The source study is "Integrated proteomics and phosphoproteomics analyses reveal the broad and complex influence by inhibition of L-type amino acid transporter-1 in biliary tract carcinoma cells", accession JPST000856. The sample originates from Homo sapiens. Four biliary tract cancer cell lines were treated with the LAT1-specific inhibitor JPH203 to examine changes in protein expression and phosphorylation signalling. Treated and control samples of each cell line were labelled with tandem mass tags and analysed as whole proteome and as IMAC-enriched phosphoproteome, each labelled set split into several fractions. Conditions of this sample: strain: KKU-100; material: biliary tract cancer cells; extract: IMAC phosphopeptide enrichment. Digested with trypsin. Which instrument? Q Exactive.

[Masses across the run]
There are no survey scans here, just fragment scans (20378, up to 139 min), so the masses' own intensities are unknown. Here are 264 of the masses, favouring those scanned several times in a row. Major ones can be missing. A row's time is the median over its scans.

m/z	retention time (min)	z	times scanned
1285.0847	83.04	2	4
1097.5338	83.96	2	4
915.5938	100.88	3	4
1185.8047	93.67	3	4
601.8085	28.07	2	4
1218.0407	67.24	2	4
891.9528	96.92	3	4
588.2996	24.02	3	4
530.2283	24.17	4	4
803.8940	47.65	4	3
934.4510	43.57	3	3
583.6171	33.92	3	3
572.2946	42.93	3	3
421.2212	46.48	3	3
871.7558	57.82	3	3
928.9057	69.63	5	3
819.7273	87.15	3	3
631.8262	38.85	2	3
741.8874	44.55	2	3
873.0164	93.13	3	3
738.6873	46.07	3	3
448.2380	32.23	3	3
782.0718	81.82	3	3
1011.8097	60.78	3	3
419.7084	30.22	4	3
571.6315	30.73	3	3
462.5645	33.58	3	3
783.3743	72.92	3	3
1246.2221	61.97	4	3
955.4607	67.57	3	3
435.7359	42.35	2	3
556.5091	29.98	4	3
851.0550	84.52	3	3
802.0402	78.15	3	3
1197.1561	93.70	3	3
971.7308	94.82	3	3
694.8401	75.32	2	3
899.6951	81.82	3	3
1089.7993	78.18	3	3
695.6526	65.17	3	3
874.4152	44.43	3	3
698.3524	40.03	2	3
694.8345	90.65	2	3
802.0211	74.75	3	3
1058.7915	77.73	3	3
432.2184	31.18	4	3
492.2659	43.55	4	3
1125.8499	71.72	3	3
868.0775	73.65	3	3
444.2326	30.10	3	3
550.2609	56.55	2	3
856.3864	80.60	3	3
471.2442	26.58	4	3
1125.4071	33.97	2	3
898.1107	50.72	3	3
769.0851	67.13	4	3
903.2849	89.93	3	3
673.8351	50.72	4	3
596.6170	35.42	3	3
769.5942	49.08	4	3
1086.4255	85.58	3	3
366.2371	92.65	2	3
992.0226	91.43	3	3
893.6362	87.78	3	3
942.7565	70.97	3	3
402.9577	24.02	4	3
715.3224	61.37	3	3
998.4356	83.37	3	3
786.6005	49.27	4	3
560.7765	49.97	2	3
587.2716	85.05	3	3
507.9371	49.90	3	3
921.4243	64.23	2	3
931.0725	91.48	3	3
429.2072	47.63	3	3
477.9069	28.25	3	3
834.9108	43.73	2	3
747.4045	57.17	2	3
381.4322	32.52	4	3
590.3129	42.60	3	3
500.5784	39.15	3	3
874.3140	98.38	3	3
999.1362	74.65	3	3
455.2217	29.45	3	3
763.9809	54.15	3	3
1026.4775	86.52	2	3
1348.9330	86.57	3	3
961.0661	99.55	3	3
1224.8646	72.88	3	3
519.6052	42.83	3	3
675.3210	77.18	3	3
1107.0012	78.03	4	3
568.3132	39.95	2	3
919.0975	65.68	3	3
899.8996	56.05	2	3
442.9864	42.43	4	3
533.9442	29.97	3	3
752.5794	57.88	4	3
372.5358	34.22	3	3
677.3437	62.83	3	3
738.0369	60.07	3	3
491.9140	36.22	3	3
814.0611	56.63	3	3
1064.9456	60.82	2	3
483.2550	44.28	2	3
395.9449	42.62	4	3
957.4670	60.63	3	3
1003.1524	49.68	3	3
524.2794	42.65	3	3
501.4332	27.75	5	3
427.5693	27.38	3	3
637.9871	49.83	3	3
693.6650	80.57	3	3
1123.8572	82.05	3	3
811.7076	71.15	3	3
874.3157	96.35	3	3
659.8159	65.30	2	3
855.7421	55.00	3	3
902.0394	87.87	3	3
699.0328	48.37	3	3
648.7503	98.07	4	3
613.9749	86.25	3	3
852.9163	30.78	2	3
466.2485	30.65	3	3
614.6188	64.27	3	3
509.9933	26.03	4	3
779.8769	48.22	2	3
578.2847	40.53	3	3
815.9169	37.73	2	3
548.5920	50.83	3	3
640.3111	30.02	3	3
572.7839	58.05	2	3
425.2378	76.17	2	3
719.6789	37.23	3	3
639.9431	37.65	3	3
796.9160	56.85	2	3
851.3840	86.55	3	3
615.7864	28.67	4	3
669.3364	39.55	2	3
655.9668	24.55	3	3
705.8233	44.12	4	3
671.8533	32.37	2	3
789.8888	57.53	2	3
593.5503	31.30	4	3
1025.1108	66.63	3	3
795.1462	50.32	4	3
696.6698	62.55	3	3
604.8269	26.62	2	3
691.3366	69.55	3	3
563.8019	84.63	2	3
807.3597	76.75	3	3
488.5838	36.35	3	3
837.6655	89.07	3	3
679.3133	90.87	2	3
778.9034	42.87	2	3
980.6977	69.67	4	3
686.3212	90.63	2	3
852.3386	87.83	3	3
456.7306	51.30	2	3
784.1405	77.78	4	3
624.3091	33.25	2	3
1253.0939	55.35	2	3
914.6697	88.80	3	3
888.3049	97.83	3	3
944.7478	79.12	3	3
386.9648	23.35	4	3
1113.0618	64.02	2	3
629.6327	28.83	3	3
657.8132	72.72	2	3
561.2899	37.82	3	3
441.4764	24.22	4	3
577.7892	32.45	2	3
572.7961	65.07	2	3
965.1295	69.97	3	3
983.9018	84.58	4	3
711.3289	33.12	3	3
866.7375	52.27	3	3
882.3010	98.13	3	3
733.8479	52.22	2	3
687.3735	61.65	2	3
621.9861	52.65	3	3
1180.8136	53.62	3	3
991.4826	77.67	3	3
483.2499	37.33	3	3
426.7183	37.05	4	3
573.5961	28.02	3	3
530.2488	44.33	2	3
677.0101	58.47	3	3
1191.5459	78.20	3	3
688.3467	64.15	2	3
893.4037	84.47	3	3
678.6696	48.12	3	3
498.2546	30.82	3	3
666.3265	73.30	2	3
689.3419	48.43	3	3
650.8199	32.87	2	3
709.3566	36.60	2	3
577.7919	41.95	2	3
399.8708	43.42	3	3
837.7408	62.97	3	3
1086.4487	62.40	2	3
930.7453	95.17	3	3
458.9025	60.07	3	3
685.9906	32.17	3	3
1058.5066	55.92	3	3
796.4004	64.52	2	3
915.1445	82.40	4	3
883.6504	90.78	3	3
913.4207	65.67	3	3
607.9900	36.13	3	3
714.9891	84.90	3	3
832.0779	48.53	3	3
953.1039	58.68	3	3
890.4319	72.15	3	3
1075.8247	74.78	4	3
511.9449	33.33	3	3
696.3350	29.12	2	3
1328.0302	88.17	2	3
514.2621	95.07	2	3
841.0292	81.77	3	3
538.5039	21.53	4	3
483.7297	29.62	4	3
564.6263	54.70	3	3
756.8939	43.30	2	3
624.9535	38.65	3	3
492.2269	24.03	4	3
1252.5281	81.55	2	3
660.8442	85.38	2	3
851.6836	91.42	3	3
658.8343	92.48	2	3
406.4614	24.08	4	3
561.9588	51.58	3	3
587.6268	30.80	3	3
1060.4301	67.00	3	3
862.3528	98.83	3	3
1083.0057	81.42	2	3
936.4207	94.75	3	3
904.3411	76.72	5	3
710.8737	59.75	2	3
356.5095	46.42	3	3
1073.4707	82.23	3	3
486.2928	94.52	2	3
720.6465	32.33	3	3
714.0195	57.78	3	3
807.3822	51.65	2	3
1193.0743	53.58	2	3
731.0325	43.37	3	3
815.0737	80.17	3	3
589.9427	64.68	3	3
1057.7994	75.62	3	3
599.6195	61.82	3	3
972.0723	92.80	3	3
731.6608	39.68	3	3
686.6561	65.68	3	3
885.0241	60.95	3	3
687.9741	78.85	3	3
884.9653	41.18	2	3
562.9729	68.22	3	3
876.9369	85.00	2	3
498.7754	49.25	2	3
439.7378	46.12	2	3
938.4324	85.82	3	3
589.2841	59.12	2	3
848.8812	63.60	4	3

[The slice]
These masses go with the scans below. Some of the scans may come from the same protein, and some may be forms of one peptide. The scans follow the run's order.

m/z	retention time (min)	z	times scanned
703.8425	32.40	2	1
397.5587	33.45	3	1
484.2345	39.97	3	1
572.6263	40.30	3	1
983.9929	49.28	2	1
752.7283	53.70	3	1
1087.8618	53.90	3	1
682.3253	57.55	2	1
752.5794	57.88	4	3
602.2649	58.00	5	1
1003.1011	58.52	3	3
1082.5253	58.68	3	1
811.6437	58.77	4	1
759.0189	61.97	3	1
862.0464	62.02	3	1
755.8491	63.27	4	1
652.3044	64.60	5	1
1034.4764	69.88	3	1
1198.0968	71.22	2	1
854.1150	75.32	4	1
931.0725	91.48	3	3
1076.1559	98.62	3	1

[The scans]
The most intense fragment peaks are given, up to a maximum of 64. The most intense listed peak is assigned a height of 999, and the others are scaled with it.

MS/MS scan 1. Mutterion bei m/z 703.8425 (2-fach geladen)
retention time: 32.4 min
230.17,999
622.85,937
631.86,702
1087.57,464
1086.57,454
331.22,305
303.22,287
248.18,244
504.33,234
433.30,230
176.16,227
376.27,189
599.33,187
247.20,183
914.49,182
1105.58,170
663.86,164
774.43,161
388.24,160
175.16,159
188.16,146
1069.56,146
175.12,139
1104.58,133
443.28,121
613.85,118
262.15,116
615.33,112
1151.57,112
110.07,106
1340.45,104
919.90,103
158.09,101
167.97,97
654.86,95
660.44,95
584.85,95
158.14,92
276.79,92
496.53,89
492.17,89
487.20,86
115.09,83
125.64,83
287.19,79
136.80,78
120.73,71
Top candidate: [TMT6plex]-TGM[Oxidation]GS[Phospho]GSAGK[TMT6plex]
Posterior probability: 60%
Next best: [TMT6plex]-TGM[Oxidation]GSGS[Phospho]AGK[TMT6plex] - 40%
These differ only in where the modification sits.
Ion assignments for the leading candidate: y1 376.27, y2 433.30, y3 504.33, b1 331.22, b2 388.24, y7-H3PO4 774.43, a1 303.22, p-H3PO4++ 654.86, tag ion 230.17

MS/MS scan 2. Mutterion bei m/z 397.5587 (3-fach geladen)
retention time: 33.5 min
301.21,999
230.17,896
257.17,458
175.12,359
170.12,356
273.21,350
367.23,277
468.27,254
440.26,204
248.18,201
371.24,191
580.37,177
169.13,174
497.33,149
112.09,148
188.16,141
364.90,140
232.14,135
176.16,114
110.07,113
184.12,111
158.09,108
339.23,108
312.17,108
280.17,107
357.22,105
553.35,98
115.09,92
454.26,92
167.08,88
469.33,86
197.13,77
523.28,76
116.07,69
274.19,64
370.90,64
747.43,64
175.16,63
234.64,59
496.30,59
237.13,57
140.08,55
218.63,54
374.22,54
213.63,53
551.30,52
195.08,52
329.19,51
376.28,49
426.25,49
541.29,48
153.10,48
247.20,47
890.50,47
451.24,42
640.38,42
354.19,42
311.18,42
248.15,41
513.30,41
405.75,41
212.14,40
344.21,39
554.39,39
Top candidate: no confident match

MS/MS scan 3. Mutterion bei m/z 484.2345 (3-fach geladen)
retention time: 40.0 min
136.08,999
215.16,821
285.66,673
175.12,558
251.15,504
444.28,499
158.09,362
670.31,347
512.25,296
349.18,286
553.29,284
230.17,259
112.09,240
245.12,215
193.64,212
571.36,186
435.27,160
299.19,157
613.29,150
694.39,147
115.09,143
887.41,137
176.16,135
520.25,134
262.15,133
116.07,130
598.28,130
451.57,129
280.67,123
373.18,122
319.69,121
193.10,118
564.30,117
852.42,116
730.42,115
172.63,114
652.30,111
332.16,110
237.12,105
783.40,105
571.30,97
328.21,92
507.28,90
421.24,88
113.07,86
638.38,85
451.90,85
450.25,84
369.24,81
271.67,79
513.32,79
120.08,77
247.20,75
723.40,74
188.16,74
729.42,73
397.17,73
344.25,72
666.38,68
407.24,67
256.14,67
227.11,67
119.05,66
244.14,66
Top candidate: [TMT6plex]-RDS[Phospho]LGTYSSR
Posterior probability: 99%
Ion assignments: y1 175.12, y2 262.15, y3 349.18, y4 512.25, y5 613.29, y6 670.31, y7 783.40, b1++ 193.64, b2++ 251.15, y1-NH3 158.09, y2-H2O 244.14, y2-NH3 245.12, y3-NH3 332.16, y6-H2O 652.30, y8-H3PO4 852.42, b3-H3PO4++ 285.66, b6-H3PO4++ 421.24, p-H3PO4+++ 451.57, imm(R-NH3) 112.09, imm(Y) 136.08, tag ion 230.17

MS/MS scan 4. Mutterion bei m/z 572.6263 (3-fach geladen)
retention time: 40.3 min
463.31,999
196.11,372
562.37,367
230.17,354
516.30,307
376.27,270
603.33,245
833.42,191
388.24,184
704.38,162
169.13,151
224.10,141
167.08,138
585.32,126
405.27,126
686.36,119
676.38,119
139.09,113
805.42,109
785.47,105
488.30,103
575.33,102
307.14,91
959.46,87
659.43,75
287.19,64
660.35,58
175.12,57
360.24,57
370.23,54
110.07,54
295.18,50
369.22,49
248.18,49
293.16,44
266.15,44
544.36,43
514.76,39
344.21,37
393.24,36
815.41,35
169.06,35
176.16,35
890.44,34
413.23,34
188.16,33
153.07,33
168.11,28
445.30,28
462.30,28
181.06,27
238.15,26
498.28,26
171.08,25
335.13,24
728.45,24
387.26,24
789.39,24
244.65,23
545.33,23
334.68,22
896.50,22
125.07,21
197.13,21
Top candidate: [TMT6plex]-GTQSTEGS[Phospho]PVSK[TMT6plex]
Posterior probability: 99%
Ion assignments: y1 376.27, y2 463.31, y3 562.37, y4 659.43, b1 287.19, b2 388.24, b3 516.30, b4 603.33, b5 704.38, b6 833.42, b7 890.44, y2-H2O 445.30, y3-H2O 544.36, y5-H3PO4 728.45, y6-H3PO4 785.47, y6-H3PO4++ 393.24, b2-H2O 370.23, b3-H2O 498.28, b4-H2O 585.32, b5-H2O 686.36, b6-H2O 815.41, b8-H3PO4 959.46, a2 360.24, a3 488.30, a4 575.33, a5 676.38, a6 805.42, int(PV-CO) 169.13, int(PV) 197.13, tag ion 230.17

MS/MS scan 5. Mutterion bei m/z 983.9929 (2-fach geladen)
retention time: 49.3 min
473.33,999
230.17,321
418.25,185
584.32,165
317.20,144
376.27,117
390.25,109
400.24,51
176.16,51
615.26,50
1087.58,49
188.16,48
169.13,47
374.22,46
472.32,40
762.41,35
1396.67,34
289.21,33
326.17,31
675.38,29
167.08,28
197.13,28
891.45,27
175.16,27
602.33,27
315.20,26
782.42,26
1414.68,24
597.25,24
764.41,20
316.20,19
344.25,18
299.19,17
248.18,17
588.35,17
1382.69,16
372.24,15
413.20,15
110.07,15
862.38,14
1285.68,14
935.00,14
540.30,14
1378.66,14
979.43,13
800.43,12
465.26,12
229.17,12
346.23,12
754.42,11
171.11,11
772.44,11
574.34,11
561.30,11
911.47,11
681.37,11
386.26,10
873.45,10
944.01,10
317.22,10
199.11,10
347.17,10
Top candidate: [TMT6plex]-STPS[Phospho]PTPVESSDPK[TMT6plex]
Posterior probability: 85%
Next best: [TMT6plex]-STPSPT[Phospho]PVESSDPK[TMT6plex] - 10%
These differ only in where the modification sits.
Ion assignments for the leading candidate: y1 376.27, y2 473.33, y3 588.35, y4 675.38, y5 762.41, y6 891.45, y8 1087.58, y10 1285.68, b1 317.20, b2 418.25, y6-H2O 873.45, b2-H2O 400.24, b4-H3PO4 584.32, b5-H3PO4 681.37, b6-H3PO4 782.42, b6-H2O 862.38, b12-H3PO4 1396.67, a1 289.21, a2 390.25, p-H3PO4++ 935.00, int(PV-CO) 169.13, int(TP-CO) 171.11, int(PV) 197.13, int(TP) 199.11, int(PVE) 326.17, int(PVES) 413.20, int(PVESSD) 615.26, tag ion 230.17

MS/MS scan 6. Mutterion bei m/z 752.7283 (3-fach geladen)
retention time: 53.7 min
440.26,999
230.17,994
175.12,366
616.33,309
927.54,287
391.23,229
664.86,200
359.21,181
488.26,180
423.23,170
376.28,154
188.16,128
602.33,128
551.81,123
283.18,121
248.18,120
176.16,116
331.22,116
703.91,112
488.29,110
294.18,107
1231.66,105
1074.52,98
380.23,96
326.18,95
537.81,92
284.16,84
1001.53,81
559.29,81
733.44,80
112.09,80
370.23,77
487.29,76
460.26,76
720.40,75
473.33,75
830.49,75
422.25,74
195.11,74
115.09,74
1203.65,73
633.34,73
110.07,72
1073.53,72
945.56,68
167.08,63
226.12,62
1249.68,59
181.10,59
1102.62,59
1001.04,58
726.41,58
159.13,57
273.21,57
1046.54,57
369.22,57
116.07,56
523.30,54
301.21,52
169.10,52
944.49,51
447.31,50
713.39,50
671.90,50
Top candidate: [TMT6plex]-EEAGK[TMT6plex]EEPPPLT[Phospho]PPAR
Posterior probability: 99%
Ion assignments: y1 175.12, y4 440.26, b1 359.21, b2 488.26, b3 559.29, b5++ 487.29, b6 1102.62, b6++ 551.81, b7 1231.66, b7++ 616.33, b8++ 664.86, y3-NH3 326.18, y4-H2O 422.25, y4-NH3 423.23, y5-H3PO4 523.30, y7-H3PO4 733.44, y8-H3PO4 830.49, y9-H3PO4 927.54, a1 331.22, a2 460.26, a7 1203.65, int(PA) 169.10, int(PP) 195.11, imm(R-NH3) 112.09, tag ion 230.17

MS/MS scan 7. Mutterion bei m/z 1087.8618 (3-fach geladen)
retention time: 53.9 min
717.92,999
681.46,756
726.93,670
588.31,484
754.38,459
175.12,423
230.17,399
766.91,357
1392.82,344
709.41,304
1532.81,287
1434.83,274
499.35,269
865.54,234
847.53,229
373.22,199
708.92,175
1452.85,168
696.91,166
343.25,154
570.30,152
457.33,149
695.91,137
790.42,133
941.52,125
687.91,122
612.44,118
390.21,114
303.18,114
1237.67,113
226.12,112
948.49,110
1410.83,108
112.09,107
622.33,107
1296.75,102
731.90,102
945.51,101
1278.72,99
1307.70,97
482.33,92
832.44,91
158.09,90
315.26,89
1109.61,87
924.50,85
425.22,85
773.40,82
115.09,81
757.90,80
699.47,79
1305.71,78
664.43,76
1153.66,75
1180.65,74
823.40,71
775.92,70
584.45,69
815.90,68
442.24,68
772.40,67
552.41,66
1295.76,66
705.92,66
Top candidate: [TMT6plex]-ISREPEPAAGPQAEESATVSAPAPM[Oxidation]S[Phospho]PTR at M+2
Posterior probability: 80%
Ion assignments: y1 175.12, y3 373.22, b1 343.25, b6 941.52, b8 1109.61, b9 1180.65, b10 1237.67, b12++ 731.90, y1-NH3 158.09, y4-H3PO4 442.24, b6-NH3 924.50, a1 315.26, imm(R-NH3) 112.09, tag ion 230.17

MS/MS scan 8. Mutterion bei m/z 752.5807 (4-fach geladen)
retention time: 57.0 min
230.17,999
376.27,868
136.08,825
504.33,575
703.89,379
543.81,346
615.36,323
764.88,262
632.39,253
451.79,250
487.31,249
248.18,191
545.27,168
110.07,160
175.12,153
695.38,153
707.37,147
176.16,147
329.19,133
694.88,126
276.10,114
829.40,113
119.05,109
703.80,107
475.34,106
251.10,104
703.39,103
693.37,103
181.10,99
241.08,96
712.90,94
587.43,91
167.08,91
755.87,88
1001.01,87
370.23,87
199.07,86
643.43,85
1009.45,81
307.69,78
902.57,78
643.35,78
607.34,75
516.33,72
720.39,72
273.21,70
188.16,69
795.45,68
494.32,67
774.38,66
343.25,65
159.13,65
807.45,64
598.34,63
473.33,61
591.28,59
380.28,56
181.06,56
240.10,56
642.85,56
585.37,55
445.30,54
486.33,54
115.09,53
Top candidate: [TMT6plex]-K[TMT6plex]SLDS[Phospho]DES[Phospho]EDEEDDYQQK[TMT6plex]
Posterior probability: 80%
Next best: [TMT6plex]-K[TMT6plex]SLDS[Phospho]DESEDEEDDY[Phospho]QQK[TMT6plex] - 5%
These differ only in where the modification sits.
Ion assignments for the leading candidate: y1 376.27, y2 504.33, y3 632.39, y4 795.45, b1 587.43, b4 902.57, b4++ 451.79, y2-H2O 486.33, y2-NH3 487.31, y3-NH3 615.36, b6-H3PO4++ 543.81, imm(Y) 136.08, tag ion 230.17

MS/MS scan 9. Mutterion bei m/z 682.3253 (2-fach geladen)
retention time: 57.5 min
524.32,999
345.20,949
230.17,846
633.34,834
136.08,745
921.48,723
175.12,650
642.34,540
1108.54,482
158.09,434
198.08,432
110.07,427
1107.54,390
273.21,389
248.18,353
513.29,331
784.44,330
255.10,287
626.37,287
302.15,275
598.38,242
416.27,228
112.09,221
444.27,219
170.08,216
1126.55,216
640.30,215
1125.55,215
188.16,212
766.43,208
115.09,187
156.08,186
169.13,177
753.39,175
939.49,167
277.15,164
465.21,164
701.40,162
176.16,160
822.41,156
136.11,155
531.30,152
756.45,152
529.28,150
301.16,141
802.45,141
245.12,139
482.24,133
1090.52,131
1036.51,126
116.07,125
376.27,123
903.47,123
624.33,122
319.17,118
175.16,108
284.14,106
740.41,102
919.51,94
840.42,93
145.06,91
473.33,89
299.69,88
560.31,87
Top candidate: [TMT6plex]-DVS[Phospho]LGTYGSR
Posterior probability: 95%
Ion assignments: y1 175.12, y3 319.17, y4 482.24, y6 640.30, y7 753.39, b1 345.20, b2 444.27, y1-NH3 158.09, y2-NH3 245.12, y3-H2O 301.16, y3-NH3 302.15, y4-NH3 465.21, y8-H3PO4 822.41, y9-H3PO4 921.48, b3-H3PO4 513.29, b4-H3PO4 626.37, b6-H3PO4 784.44, a2 416.27, p-H3PO4++ 633.34, int(GS) 145.06, imm(R-NH3) 112.09, imm(Y) 136.08, tag ion 230.17

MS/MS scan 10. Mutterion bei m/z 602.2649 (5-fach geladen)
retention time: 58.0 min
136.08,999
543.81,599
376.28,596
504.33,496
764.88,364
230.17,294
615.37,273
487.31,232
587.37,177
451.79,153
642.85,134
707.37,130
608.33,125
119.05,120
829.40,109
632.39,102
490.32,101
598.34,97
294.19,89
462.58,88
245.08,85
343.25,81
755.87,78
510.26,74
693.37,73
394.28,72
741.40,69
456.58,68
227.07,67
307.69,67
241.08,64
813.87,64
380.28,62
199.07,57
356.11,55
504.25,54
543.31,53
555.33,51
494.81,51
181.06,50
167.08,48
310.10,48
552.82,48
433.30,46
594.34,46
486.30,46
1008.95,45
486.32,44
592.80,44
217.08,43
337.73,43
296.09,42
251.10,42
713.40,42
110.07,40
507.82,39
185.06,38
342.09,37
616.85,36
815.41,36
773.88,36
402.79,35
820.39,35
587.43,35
Top candidate: [TMT6plex]-K[TMT6plex]SLDS[Phospho]DESEDEEDDY[Phospho]QQK[TMT6plex]
Posterior probability: 50%
Next best: [TMT6plex]-K[TMT6plex]SLDS[Phospho]DES[Phospho]EDEEDDYQQK[TMT6plex] - 45%
These differ only in where the modification sits.
Ion assignments for the leading candidate: y1 376.28, y2 504.33, y3 632.39, b1 587.43, b2++ 337.73, b3++ 394.28, b4++ 451.79, b6++ 592.80, y2-H2O 486.32, y2-NH3 487.31, y3-NH3 615.37, b5-H3PO4++ 486.30, b6-H3PO4++ 543.81, b7-H3PO4++ 608.33, b10-H3PO4++ 773.88, b10-H2O++ 813.87, int(ES-H2O) 199.07, int(ES) 217.08, int(DE-H2O) 227.07, int(DE) 245.08, imm(Y) 136.08, tag ion 230.17

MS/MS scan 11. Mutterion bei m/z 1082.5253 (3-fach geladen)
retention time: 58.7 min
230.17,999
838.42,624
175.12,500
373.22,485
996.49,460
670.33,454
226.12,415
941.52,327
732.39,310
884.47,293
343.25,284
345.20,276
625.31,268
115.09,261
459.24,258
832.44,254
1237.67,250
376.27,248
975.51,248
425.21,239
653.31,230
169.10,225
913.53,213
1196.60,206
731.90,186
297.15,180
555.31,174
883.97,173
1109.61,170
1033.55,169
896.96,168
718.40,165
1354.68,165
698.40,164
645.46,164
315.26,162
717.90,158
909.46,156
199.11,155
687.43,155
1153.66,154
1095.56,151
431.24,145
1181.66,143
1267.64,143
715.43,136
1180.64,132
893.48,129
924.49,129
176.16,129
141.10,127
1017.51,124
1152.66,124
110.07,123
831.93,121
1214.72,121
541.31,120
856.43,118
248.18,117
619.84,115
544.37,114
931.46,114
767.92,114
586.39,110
Top candidate: [TMT6plex]-ISREPEPAAGPQAEESATVSAPAPMS[Phospho]PTR at M+2
Posterior probability: 99%
Ion assignments: y1 175.12, y3 373.22, b1 343.25, b3 586.39, b4 715.43, b6 941.52, b8 1109.61, b8++ 555.31, b9 1180.64, b10 1237.67, b12++ 731.90, b14++ 831.93, y6-H3PO4 670.33, y8-H3PO4 838.42, y9-H3PO4 909.46, y10-H3PO4 996.49, y11-H3PO4 1095.56, y12-H3PO4 1196.60, y13-H3PO4 1267.64, y14-H3PO4 1354.68, b4-NH3 698.40, b6-NH3 924.49, b16-NH3++ 931.46, b18-NH3++ 1017.51, a1 315.26, a4 687.43, a6 913.53, a9 1152.66, int(PA-CO) 141.10, int(PA) 169.10, int(PT) 199.11, int(PQ) 226.12, int(PQA) 297.15, tag ion 230.17, b12++ iso1 732.39, b14++ iso1 832.44, a9 iso1 1153.66, b9 iso1 1181.66

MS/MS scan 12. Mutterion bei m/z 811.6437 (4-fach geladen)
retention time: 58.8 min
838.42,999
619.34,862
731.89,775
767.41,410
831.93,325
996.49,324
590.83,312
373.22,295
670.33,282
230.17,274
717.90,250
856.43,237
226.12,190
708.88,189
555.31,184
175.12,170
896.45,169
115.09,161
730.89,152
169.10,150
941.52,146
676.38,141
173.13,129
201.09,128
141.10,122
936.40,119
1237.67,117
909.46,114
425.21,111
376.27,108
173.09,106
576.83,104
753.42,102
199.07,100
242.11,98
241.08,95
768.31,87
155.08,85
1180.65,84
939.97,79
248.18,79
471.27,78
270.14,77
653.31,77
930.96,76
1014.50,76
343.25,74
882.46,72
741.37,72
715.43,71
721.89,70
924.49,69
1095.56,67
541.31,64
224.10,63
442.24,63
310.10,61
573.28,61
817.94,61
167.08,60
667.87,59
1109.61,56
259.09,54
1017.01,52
Top candidate: [TMT6plex]-ISREPEPAAGPQAEESATVSAPAPMS[Phospho]PTR
Posterior probability: 98%
Ion assignments: y1 175.12, y3 373.22, y6 768.31, y8 936.40, b1 343.25, b4 715.43, b6 941.52, b6++ 471.27, b8 1109.61, b8++ 555.31, b9 1180.65, b9++ 590.83, b10 1237.67, b10++ 619.34, b11++ 667.87, b12++ 731.89, b13++ 767.41, b14++ 831.93, b15++ 896.45, b16++ 939.97, y4-H3PO4 442.24, y5-H3PO4 573.28, y6-H3PO4 670.33, y7-H3PO4 741.37, y8-H3PO4 838.42, y9-H3PO4 909.46, y10-H3PO4 996.49, y11-H3PO4 1095.56, b6-NH3 924.49, b16-H2O++ 930.96, b18-H2O++ 1017.01, int(PA-CO) 141.10, int(GP) 155.08, int(PA) 169.10, int(AT) 173.09, int(AE) 201.09, int(PQ) 226.12, int(EE-H2O) 241.08, int(EE) 259.09, tag ion 230.17

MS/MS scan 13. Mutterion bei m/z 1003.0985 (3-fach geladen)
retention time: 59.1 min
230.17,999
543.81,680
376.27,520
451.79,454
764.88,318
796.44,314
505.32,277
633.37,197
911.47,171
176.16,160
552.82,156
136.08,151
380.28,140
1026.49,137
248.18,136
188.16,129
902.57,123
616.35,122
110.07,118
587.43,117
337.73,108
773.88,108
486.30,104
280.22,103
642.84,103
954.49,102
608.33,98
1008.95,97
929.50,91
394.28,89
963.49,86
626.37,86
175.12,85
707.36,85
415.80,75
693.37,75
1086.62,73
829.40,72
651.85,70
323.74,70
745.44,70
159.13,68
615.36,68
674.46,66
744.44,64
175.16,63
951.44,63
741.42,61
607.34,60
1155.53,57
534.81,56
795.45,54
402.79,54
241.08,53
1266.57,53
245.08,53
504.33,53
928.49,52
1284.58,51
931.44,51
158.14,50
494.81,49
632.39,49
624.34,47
Top candidate: [TMT6plex]-K[TMT6plex]SLDS[Phospho]DESEDEEDDY[Phospho]QQK[TMT6plex]
Posterior probability: 80%
Next best: [TMT6plex]-K[TMT6plex]SLDS[Phospho]DES[Phospho]EDEEDDYQQK[TMT6plex] - 20%
These differ only in where the modification sits.
Ion assignments for the leading candidate: y1 376.27, y2 504.33, y3 632.39, b1 587.43, b2 674.46, b2++ 337.73, b3++ 394.28, b4 902.57, b4++ 451.79, y3-NH3 615.36, b5-H3PO4++ 486.30, b6-H3PO4 1086.62, b6-H3PO4++ 543.81, b7-H3PO4++ 608.33, b8-H3PO4++ 651.85, b10-H3PO4++ 773.88, imm(Y) 136.08, tag ion 230.17

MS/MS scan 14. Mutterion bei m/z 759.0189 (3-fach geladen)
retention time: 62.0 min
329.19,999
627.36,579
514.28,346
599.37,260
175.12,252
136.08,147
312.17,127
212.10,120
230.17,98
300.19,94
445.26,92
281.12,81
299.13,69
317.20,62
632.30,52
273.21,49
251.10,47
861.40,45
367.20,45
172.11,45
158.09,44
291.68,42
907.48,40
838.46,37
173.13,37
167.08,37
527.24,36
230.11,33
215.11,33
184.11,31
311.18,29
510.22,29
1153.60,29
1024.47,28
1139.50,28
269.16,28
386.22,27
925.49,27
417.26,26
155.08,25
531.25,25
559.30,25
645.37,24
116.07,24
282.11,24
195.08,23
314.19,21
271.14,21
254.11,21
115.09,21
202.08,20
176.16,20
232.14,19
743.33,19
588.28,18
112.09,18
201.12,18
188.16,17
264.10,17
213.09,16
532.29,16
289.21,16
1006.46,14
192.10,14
Top candidate: [TMT6plex]-SQSLPNS[Phospho]LDYTQTSDPGR
Posterior probability: 80%
Next best: [TMT6plex]-SQS[Phospho]LPNSLDYTQTSDPGR - 20%
These differ only in where the modification sits.
Ion assignments for the leading candidate: y1 175.12, y2 232.14, y3 329.19, y5 531.25, y6 632.30, y8 861.40, y9 1024.47, y10 1139.50, b1 317.20, b2 445.26, b3 532.29, b4 645.37, y1-NH3 158.09, y2-NH3 215.11, y3-H2O 311.18, y3-NH3 312.17, y7-NH3 743.33, b3-H2O 514.28, b4-H2O 627.36, b6-H2O 838.46, b7-H3PO4 925.49, b9-H3PO4 1153.60, a1 289.21, a2 417.26, int(PG) 155.08, int(SL-CO) 173.13, int(PN-CO) 184.11, int(SL) 201.12, int(PN) 212.10, int(DP) 213.09, int(TQ) 230.11, imm(R-NH3) 112.09, imm(Y) 136.08, tag ion 230.17

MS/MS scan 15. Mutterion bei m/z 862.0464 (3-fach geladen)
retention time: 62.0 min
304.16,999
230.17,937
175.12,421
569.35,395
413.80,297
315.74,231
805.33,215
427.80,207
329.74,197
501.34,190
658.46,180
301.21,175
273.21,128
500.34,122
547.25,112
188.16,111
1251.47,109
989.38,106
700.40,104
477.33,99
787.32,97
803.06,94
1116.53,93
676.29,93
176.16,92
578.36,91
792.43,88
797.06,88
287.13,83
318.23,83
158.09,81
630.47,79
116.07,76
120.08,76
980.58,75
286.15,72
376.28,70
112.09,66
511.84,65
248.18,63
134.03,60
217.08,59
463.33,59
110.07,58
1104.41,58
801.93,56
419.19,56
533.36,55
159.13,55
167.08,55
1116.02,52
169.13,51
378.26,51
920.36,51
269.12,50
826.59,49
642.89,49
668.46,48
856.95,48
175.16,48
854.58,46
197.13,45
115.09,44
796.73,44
Top candidate: [TMT6plex]-AK[TMT6plex]PVVS[Phospho]DFDS[Phospho]DEEQDER
Posterior probability: 99%
Ion assignments: y1 175.12, y2 304.16, y3 419.19, y4 547.25, y5 676.29, y6 805.33, y7 920.36, b1 301.21, b2 658.46, b2++ 329.74, b3++ 378.26, b4 854.58, b4++ 427.80, b5++ 477.33, y1-NH3 158.09, y2-H2O 286.15, y2-NH3 287.13, y6-H2O 787.32, y8-H3PO4 989.38, y9-H3PO4 1104.41, y10-H3PO4 1251.47, b6-H3PO4++ 511.84, b7-H3PO4++ 569.35, b8-H3PO4++ 642.89, b9-H3PO4++ 700.40, a1 273.21, a2 630.47, a4 826.59, int(PV-CO) 169.13, int(PV) 197.13, imm(R-NH3) 112.09, imm(F) 120.08, tag ion 230.17

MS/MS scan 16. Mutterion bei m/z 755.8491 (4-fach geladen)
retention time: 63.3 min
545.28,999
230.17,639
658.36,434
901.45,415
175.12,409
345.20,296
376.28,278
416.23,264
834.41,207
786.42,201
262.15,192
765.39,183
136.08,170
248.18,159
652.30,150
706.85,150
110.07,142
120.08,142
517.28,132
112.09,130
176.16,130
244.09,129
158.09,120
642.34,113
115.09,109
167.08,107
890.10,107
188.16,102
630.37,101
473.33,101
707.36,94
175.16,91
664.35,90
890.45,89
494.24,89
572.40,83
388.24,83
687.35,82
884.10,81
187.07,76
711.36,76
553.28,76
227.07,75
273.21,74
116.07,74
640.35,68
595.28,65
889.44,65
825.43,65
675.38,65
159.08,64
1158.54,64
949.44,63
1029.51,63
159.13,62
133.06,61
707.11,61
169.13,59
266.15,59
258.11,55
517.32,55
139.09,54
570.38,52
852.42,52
Top candidate: [TMT6plex]-DAELQDQEFGK[TMT6plex]RDS[Phospho]LGTYS[Phospho]SR
Posterior probability: 80%
Next best: [TMT6plex]-DAELQDQEFGK[TMT6plex]RDS[Phospho]LGTYSS[Phospho]R - 10%; [TMT6plex]-DAELQDQEFGK[TMT6plex]RDS[Phospho]LGT[Phospho]YSSR - 5%
These differ only in where the modification sits.
Ion assignments for the leading candidate: y1 175.12, y2 262.15, b1 345.20, b2 416.23, b3 545.28, b4 658.36, b5 786.42, b6 901.45, b7 1029.51, b8 1158.54, b13+++ 664.35, b20+++ 949.44, y1-NH3 158.09, y4-H3PO4 494.24, y5-H3PO4 595.28, y6-H3PO4 652.30, y7-H3PO4 765.39, b4-H2O 640.35, a2 388.24, a3 517.28, a4 630.37, int(GT) 159.08, int(QD) 244.09, int(QE) 258.11, imm(R-NH3) 112.09, imm(F) 120.08, imm(Y) 136.08, tag ion 230.17

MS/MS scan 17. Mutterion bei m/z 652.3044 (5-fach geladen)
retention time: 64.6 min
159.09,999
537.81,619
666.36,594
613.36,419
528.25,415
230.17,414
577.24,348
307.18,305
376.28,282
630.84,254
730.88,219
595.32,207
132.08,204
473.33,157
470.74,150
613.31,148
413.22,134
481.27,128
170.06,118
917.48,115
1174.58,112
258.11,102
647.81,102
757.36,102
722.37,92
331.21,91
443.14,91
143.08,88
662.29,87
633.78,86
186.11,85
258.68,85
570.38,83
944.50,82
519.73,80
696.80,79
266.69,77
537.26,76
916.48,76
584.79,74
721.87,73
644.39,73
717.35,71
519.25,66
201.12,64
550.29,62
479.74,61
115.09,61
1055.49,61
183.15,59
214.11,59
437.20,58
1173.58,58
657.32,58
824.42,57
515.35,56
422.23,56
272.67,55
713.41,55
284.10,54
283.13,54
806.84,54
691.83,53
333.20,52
Top candidate: [TMT6plex]-RSAS[Phospho]PDDDLGSSNWEAADLGNEERK[TMT6plex]
Posterior probability: 85%
Ion assignments: y1 376.28, y2++ 266.69, y3++ 331.21, y6++ 481.27, y7++ 537.81, y8++ 595.32, y9++ 630.84, y10++ 666.36, y11++ 730.88, b3++ 272.67, b7++ 519.73, b8++ 577.24, b9++ 633.78, b10++ 662.29, y2-NH3 515.35, y3-NH3 644.39, y6-NH3 944.50, y11-H2O++ 721.87, y11-NH3++ 722.37, b4-H3PO4 613.36, b4-H3PO4++ 307.18, b6-H3PO4++ 413.22, b7-H3PO4++ 470.74, b8-H3PO4 1055.49, b8-H3PO4++ 528.25, b9-H3PO4++ 584.79, b10-H3PO4++ 613.31, b11-H2O++ 696.80, b13-H3PO4++ 757.36, int(AA-CO) 115.09, int(AA) 143.08, int(AAD) 258.11, int(PDDD) 443.14, imm(W) 159.09, tag ion 230.17

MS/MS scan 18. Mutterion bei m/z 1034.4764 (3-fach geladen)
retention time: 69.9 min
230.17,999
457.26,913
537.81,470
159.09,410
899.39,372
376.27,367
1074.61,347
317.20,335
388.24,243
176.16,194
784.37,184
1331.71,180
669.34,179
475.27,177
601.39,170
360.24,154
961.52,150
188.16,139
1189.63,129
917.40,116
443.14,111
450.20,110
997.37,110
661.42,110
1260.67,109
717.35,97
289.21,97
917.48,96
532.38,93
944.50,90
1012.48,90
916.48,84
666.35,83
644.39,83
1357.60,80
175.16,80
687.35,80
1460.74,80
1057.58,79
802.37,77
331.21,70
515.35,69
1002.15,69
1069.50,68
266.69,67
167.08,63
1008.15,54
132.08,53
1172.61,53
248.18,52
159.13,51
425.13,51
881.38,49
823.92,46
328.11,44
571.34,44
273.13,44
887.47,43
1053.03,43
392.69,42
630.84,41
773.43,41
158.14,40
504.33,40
Against scan 17, the neutral mass is about 156.08 Da lighter. The peaks in common include that scan's y1, y2++, y3++, y7++, y9++ and y10++.
Top candidate: [TMT6plex]-SAS[Phospho]PDDDLGSSNWEAADLGNEERK[TMT6plex]
Posterior probability: 99%
Ion assignments: y1 376.27, y2 532.38, y2++ 266.69, y3 661.42, y3++ 331.21, y6 961.52, y7 1074.61, y7++ 537.81, y8 1189.63, y9 1260.67, y9++ 630.84, y10 1331.71, y10++ 666.35, y11 1460.74, y12++ 823.92, y17++ 1053.03, y22++ 1357.60, b1 317.20, b2 388.24, b7 997.37, y2-NH3 515.35, y3-NH3 644.39, y4-NH3 773.43, y5-NH3 887.47, y6-NH3 944.50, y7-NH3 1057.58, y8-NH3 1172.61, b3-H3PO4 457.26, b5-H3PO4 669.34, b6-H3PO4 784.37, b7-H3PO4 899.39, b8-H3PO4 1012.48, b9-H3PO4 1069.50, a1 289.21, a2 360.24, int(PDD) 328.11, int(PDDD) 443.14, imm(W) 159.09, tag ion 230.17

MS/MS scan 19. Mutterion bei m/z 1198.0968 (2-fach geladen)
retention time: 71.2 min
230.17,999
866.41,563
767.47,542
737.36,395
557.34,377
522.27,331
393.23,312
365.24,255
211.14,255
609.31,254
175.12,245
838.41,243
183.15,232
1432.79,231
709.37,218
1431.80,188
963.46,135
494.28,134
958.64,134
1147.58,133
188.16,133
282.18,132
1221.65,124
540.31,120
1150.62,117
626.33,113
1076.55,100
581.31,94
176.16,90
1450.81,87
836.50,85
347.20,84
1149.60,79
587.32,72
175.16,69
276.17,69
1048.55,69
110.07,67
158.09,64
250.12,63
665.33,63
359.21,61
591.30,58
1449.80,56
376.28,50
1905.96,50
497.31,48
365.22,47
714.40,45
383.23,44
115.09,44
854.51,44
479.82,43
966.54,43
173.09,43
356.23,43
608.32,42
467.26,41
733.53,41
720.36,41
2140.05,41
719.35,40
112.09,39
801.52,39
Top candidate: [TMT6plex]-YESQEPLAGQES[Phospho]PLPLATR
Posterior probability: 99%
Ion assignments: y1 175.12, y2 276.17, y3 347.20, y5 557.34, y7 767.47, b1 393.23, b2 522.27, b3 609.31, b4 737.36, b5 866.41, b6 963.46, b7 1076.55, b8 1147.58, y1-NH3 158.09, y5-NH3 540.31, y8-H3PO4 836.50, y11-H3PO4 1150.62, y12-H3PO4 1221.65, y14-H3PO4 1431.80, b3-H2O 591.30, b4-H2O 719.35, a1 365.24, a2 494.28, a3 581.31, a4 709.37, a5 838.41, a7 1048.55, int(AT) 173.09, int(PL-CO) 183.15, int(PL) 211.14, int(PLA) 282.18, int(PLAT) 383.23, int(PLAGQ) 467.26, imm(R-NH3) 112.09, tag ion 230.17, y14-H3PO4 iso1 1432.79

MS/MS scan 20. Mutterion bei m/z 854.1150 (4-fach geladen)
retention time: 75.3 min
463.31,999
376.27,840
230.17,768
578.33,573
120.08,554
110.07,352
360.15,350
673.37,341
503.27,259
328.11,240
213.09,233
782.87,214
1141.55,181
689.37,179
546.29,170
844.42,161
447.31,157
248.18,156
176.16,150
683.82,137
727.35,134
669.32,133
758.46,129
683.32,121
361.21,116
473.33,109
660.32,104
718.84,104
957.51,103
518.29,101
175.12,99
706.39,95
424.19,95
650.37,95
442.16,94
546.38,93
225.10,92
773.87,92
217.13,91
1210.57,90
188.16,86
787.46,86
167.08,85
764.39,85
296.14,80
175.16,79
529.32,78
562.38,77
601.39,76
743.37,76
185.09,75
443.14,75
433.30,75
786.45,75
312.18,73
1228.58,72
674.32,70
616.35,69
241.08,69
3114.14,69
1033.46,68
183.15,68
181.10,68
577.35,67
Top candidate: unassigned

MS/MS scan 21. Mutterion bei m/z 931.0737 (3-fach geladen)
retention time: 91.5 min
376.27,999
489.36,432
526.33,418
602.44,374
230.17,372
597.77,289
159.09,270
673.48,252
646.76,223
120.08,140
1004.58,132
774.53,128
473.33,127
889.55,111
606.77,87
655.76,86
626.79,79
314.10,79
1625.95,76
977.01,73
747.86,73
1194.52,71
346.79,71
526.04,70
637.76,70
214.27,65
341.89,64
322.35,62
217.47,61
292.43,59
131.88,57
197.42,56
Top candidate: unassigned

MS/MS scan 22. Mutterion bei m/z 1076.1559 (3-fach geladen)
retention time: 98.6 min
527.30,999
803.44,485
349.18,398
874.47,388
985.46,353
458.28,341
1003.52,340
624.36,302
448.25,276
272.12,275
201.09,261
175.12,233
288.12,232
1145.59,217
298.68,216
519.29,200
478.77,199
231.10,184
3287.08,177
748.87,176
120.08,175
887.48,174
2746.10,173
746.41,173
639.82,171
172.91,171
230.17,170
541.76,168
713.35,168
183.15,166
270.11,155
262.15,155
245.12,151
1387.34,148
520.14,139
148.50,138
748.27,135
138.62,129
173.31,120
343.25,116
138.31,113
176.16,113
Top candidate: [TMT6plex]-LDS[Phospho]PPPS[Phospho]PITEASEAAEAAEAGNLAVSSR
Posterior probability: 90%
Ion assignments: y1 175.12, y2 262.15, y3 349.18, y4 448.25, y5 519.29, y7 746.41, y8 803.44, y9 874.47, y10 1003.52, y12 1145.59, b1 343.25, b2 458.28, y2-NH3 245.12, b3-H3PO4 527.30, b4-H3PO4 624.36, b7-H3PO4 985.46, int(EA) 201.09, int(TE) 231.10, int(EAS-H2O) 270.11, int(EAA) 272.12, int(EAS) 288.12, tag ion 230.17

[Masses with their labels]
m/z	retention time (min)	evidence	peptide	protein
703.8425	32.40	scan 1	[TMT6plex]-TGM[Oxidation]GS[Phospho]GSAGK[TMT6plex] (site uncertain)	C2CD5
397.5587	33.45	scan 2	no label	-
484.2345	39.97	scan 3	[TMT6plex]-RDS[Phospho]LGTYSSR	TNKS1BP1
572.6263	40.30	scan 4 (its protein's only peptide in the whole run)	[TMT6plex]-GTQSTEGS[Phospho]PVSK[TMT6plex]	FAM83D (rests on one peptide)
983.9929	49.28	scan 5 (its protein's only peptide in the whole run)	[TMT6plex]-STPS[Phospho]PTPVESSDPK[TMT6plex] (site uncertain)	ZNF358 (rests on one peptide)
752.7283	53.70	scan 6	[TMT6plex]-EEAGK[TMT6plex]EEPPPLT[Phospho]PPAR	TNKS1BP1
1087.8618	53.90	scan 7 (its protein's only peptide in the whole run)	[TMT6plex]-ISREPEPAAGPQAEESATVSAPAPM[Oxidation]S[Phospho]PTR at M+2 (uncertain)	SCNM1, if the peptide is right (rests on one peptide)
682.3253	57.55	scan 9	[TMT6plex]-DVS[Phospho]LGTYGSR	TNKS1BP1
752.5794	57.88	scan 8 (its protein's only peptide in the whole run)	[TMT6plex]-K[TMT6plex]SLDS[Phospho]DES[Phospho]EDEEDDYQQK[TMT6plex] (site uncertain)	PDAP1 (rests on one peptide)
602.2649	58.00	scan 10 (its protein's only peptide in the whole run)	[TMT6plex]-K[TMT6plex]SLDS[Phospho]DESEDEEDDY[Phospho]QQK[TMT6plex] (site uncertain)	PDAP1 (rests on one peptide)
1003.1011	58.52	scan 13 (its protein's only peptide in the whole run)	[TMT6plex]-K[TMT6plex]SLDS[Phospho]DESEDEEDDY[Phospho]QQK[TMT6plex] (site uncertain)	PDAP1 (rests on one peptide)
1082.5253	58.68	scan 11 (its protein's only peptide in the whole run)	[TMT6plex]-ISREPEPAAGPQAEESATVSAPAPMS[Phospho]PTR at M+2	SCNM1 (rests on one peptide)
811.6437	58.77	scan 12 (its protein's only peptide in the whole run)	[TMT6plex]-ISREPEPAAGPQAEESATVSAPAPMS[Phospho]PTR	SCNM1 (rests on one peptide)
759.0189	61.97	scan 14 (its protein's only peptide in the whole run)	[TMT6plex]-SQSLPNS[Phospho]LDYTQTSDPGR (site uncertain)	RMDN3 (rests on one peptide)
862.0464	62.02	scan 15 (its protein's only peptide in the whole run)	[TMT6plex]-AK[TMT6plex]PVVS[Phospho]DFDS[Phospho]DEEQDER	SMARCA2 (rests on one peptide)
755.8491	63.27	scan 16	[TMT6plex]-DAELQDQEFGK[TMT6plex]RDS[Phospho]LGTYS[Phospho]SR (site uncertain)	TNKS1BP1
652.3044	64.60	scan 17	[TMT6plex]-RSAS[Phospho]PDDDLGSSNWEAADLGNEERK[TMT6plex]	SMAP
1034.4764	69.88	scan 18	[TMT6plex]-SAS[Phospho]PDDDLGSSNWEAADLGNEERK[TMT6plex]	SMAP
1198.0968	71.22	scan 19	[TMT6plex]-YESQEPLAGQES[Phospho]PLPLATR	TNKS1BP1
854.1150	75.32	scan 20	no label	-
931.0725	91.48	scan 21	no label	-
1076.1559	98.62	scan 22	[TMT6plex]-LDS[Phospho]PPPS[Phospho]PITEASEAAEAAEAGNLAVSSR	TNKS1BP1

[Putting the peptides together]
- Scans 3, 6, 9, 16, 19 and 22: 6 peptides of 182 kDa tankyrase-1-binding protein (TNKS1BP1, Q9C0C2). These scans cover residues 120-135, 492-520, 590-608, 859-879 and 934-943 of its 1729 residues.
- Scans 17 and 18: 2 peptides of Small acidic protein (SMAP, O00193). These scans cover residues 14-38 of its 183 residues.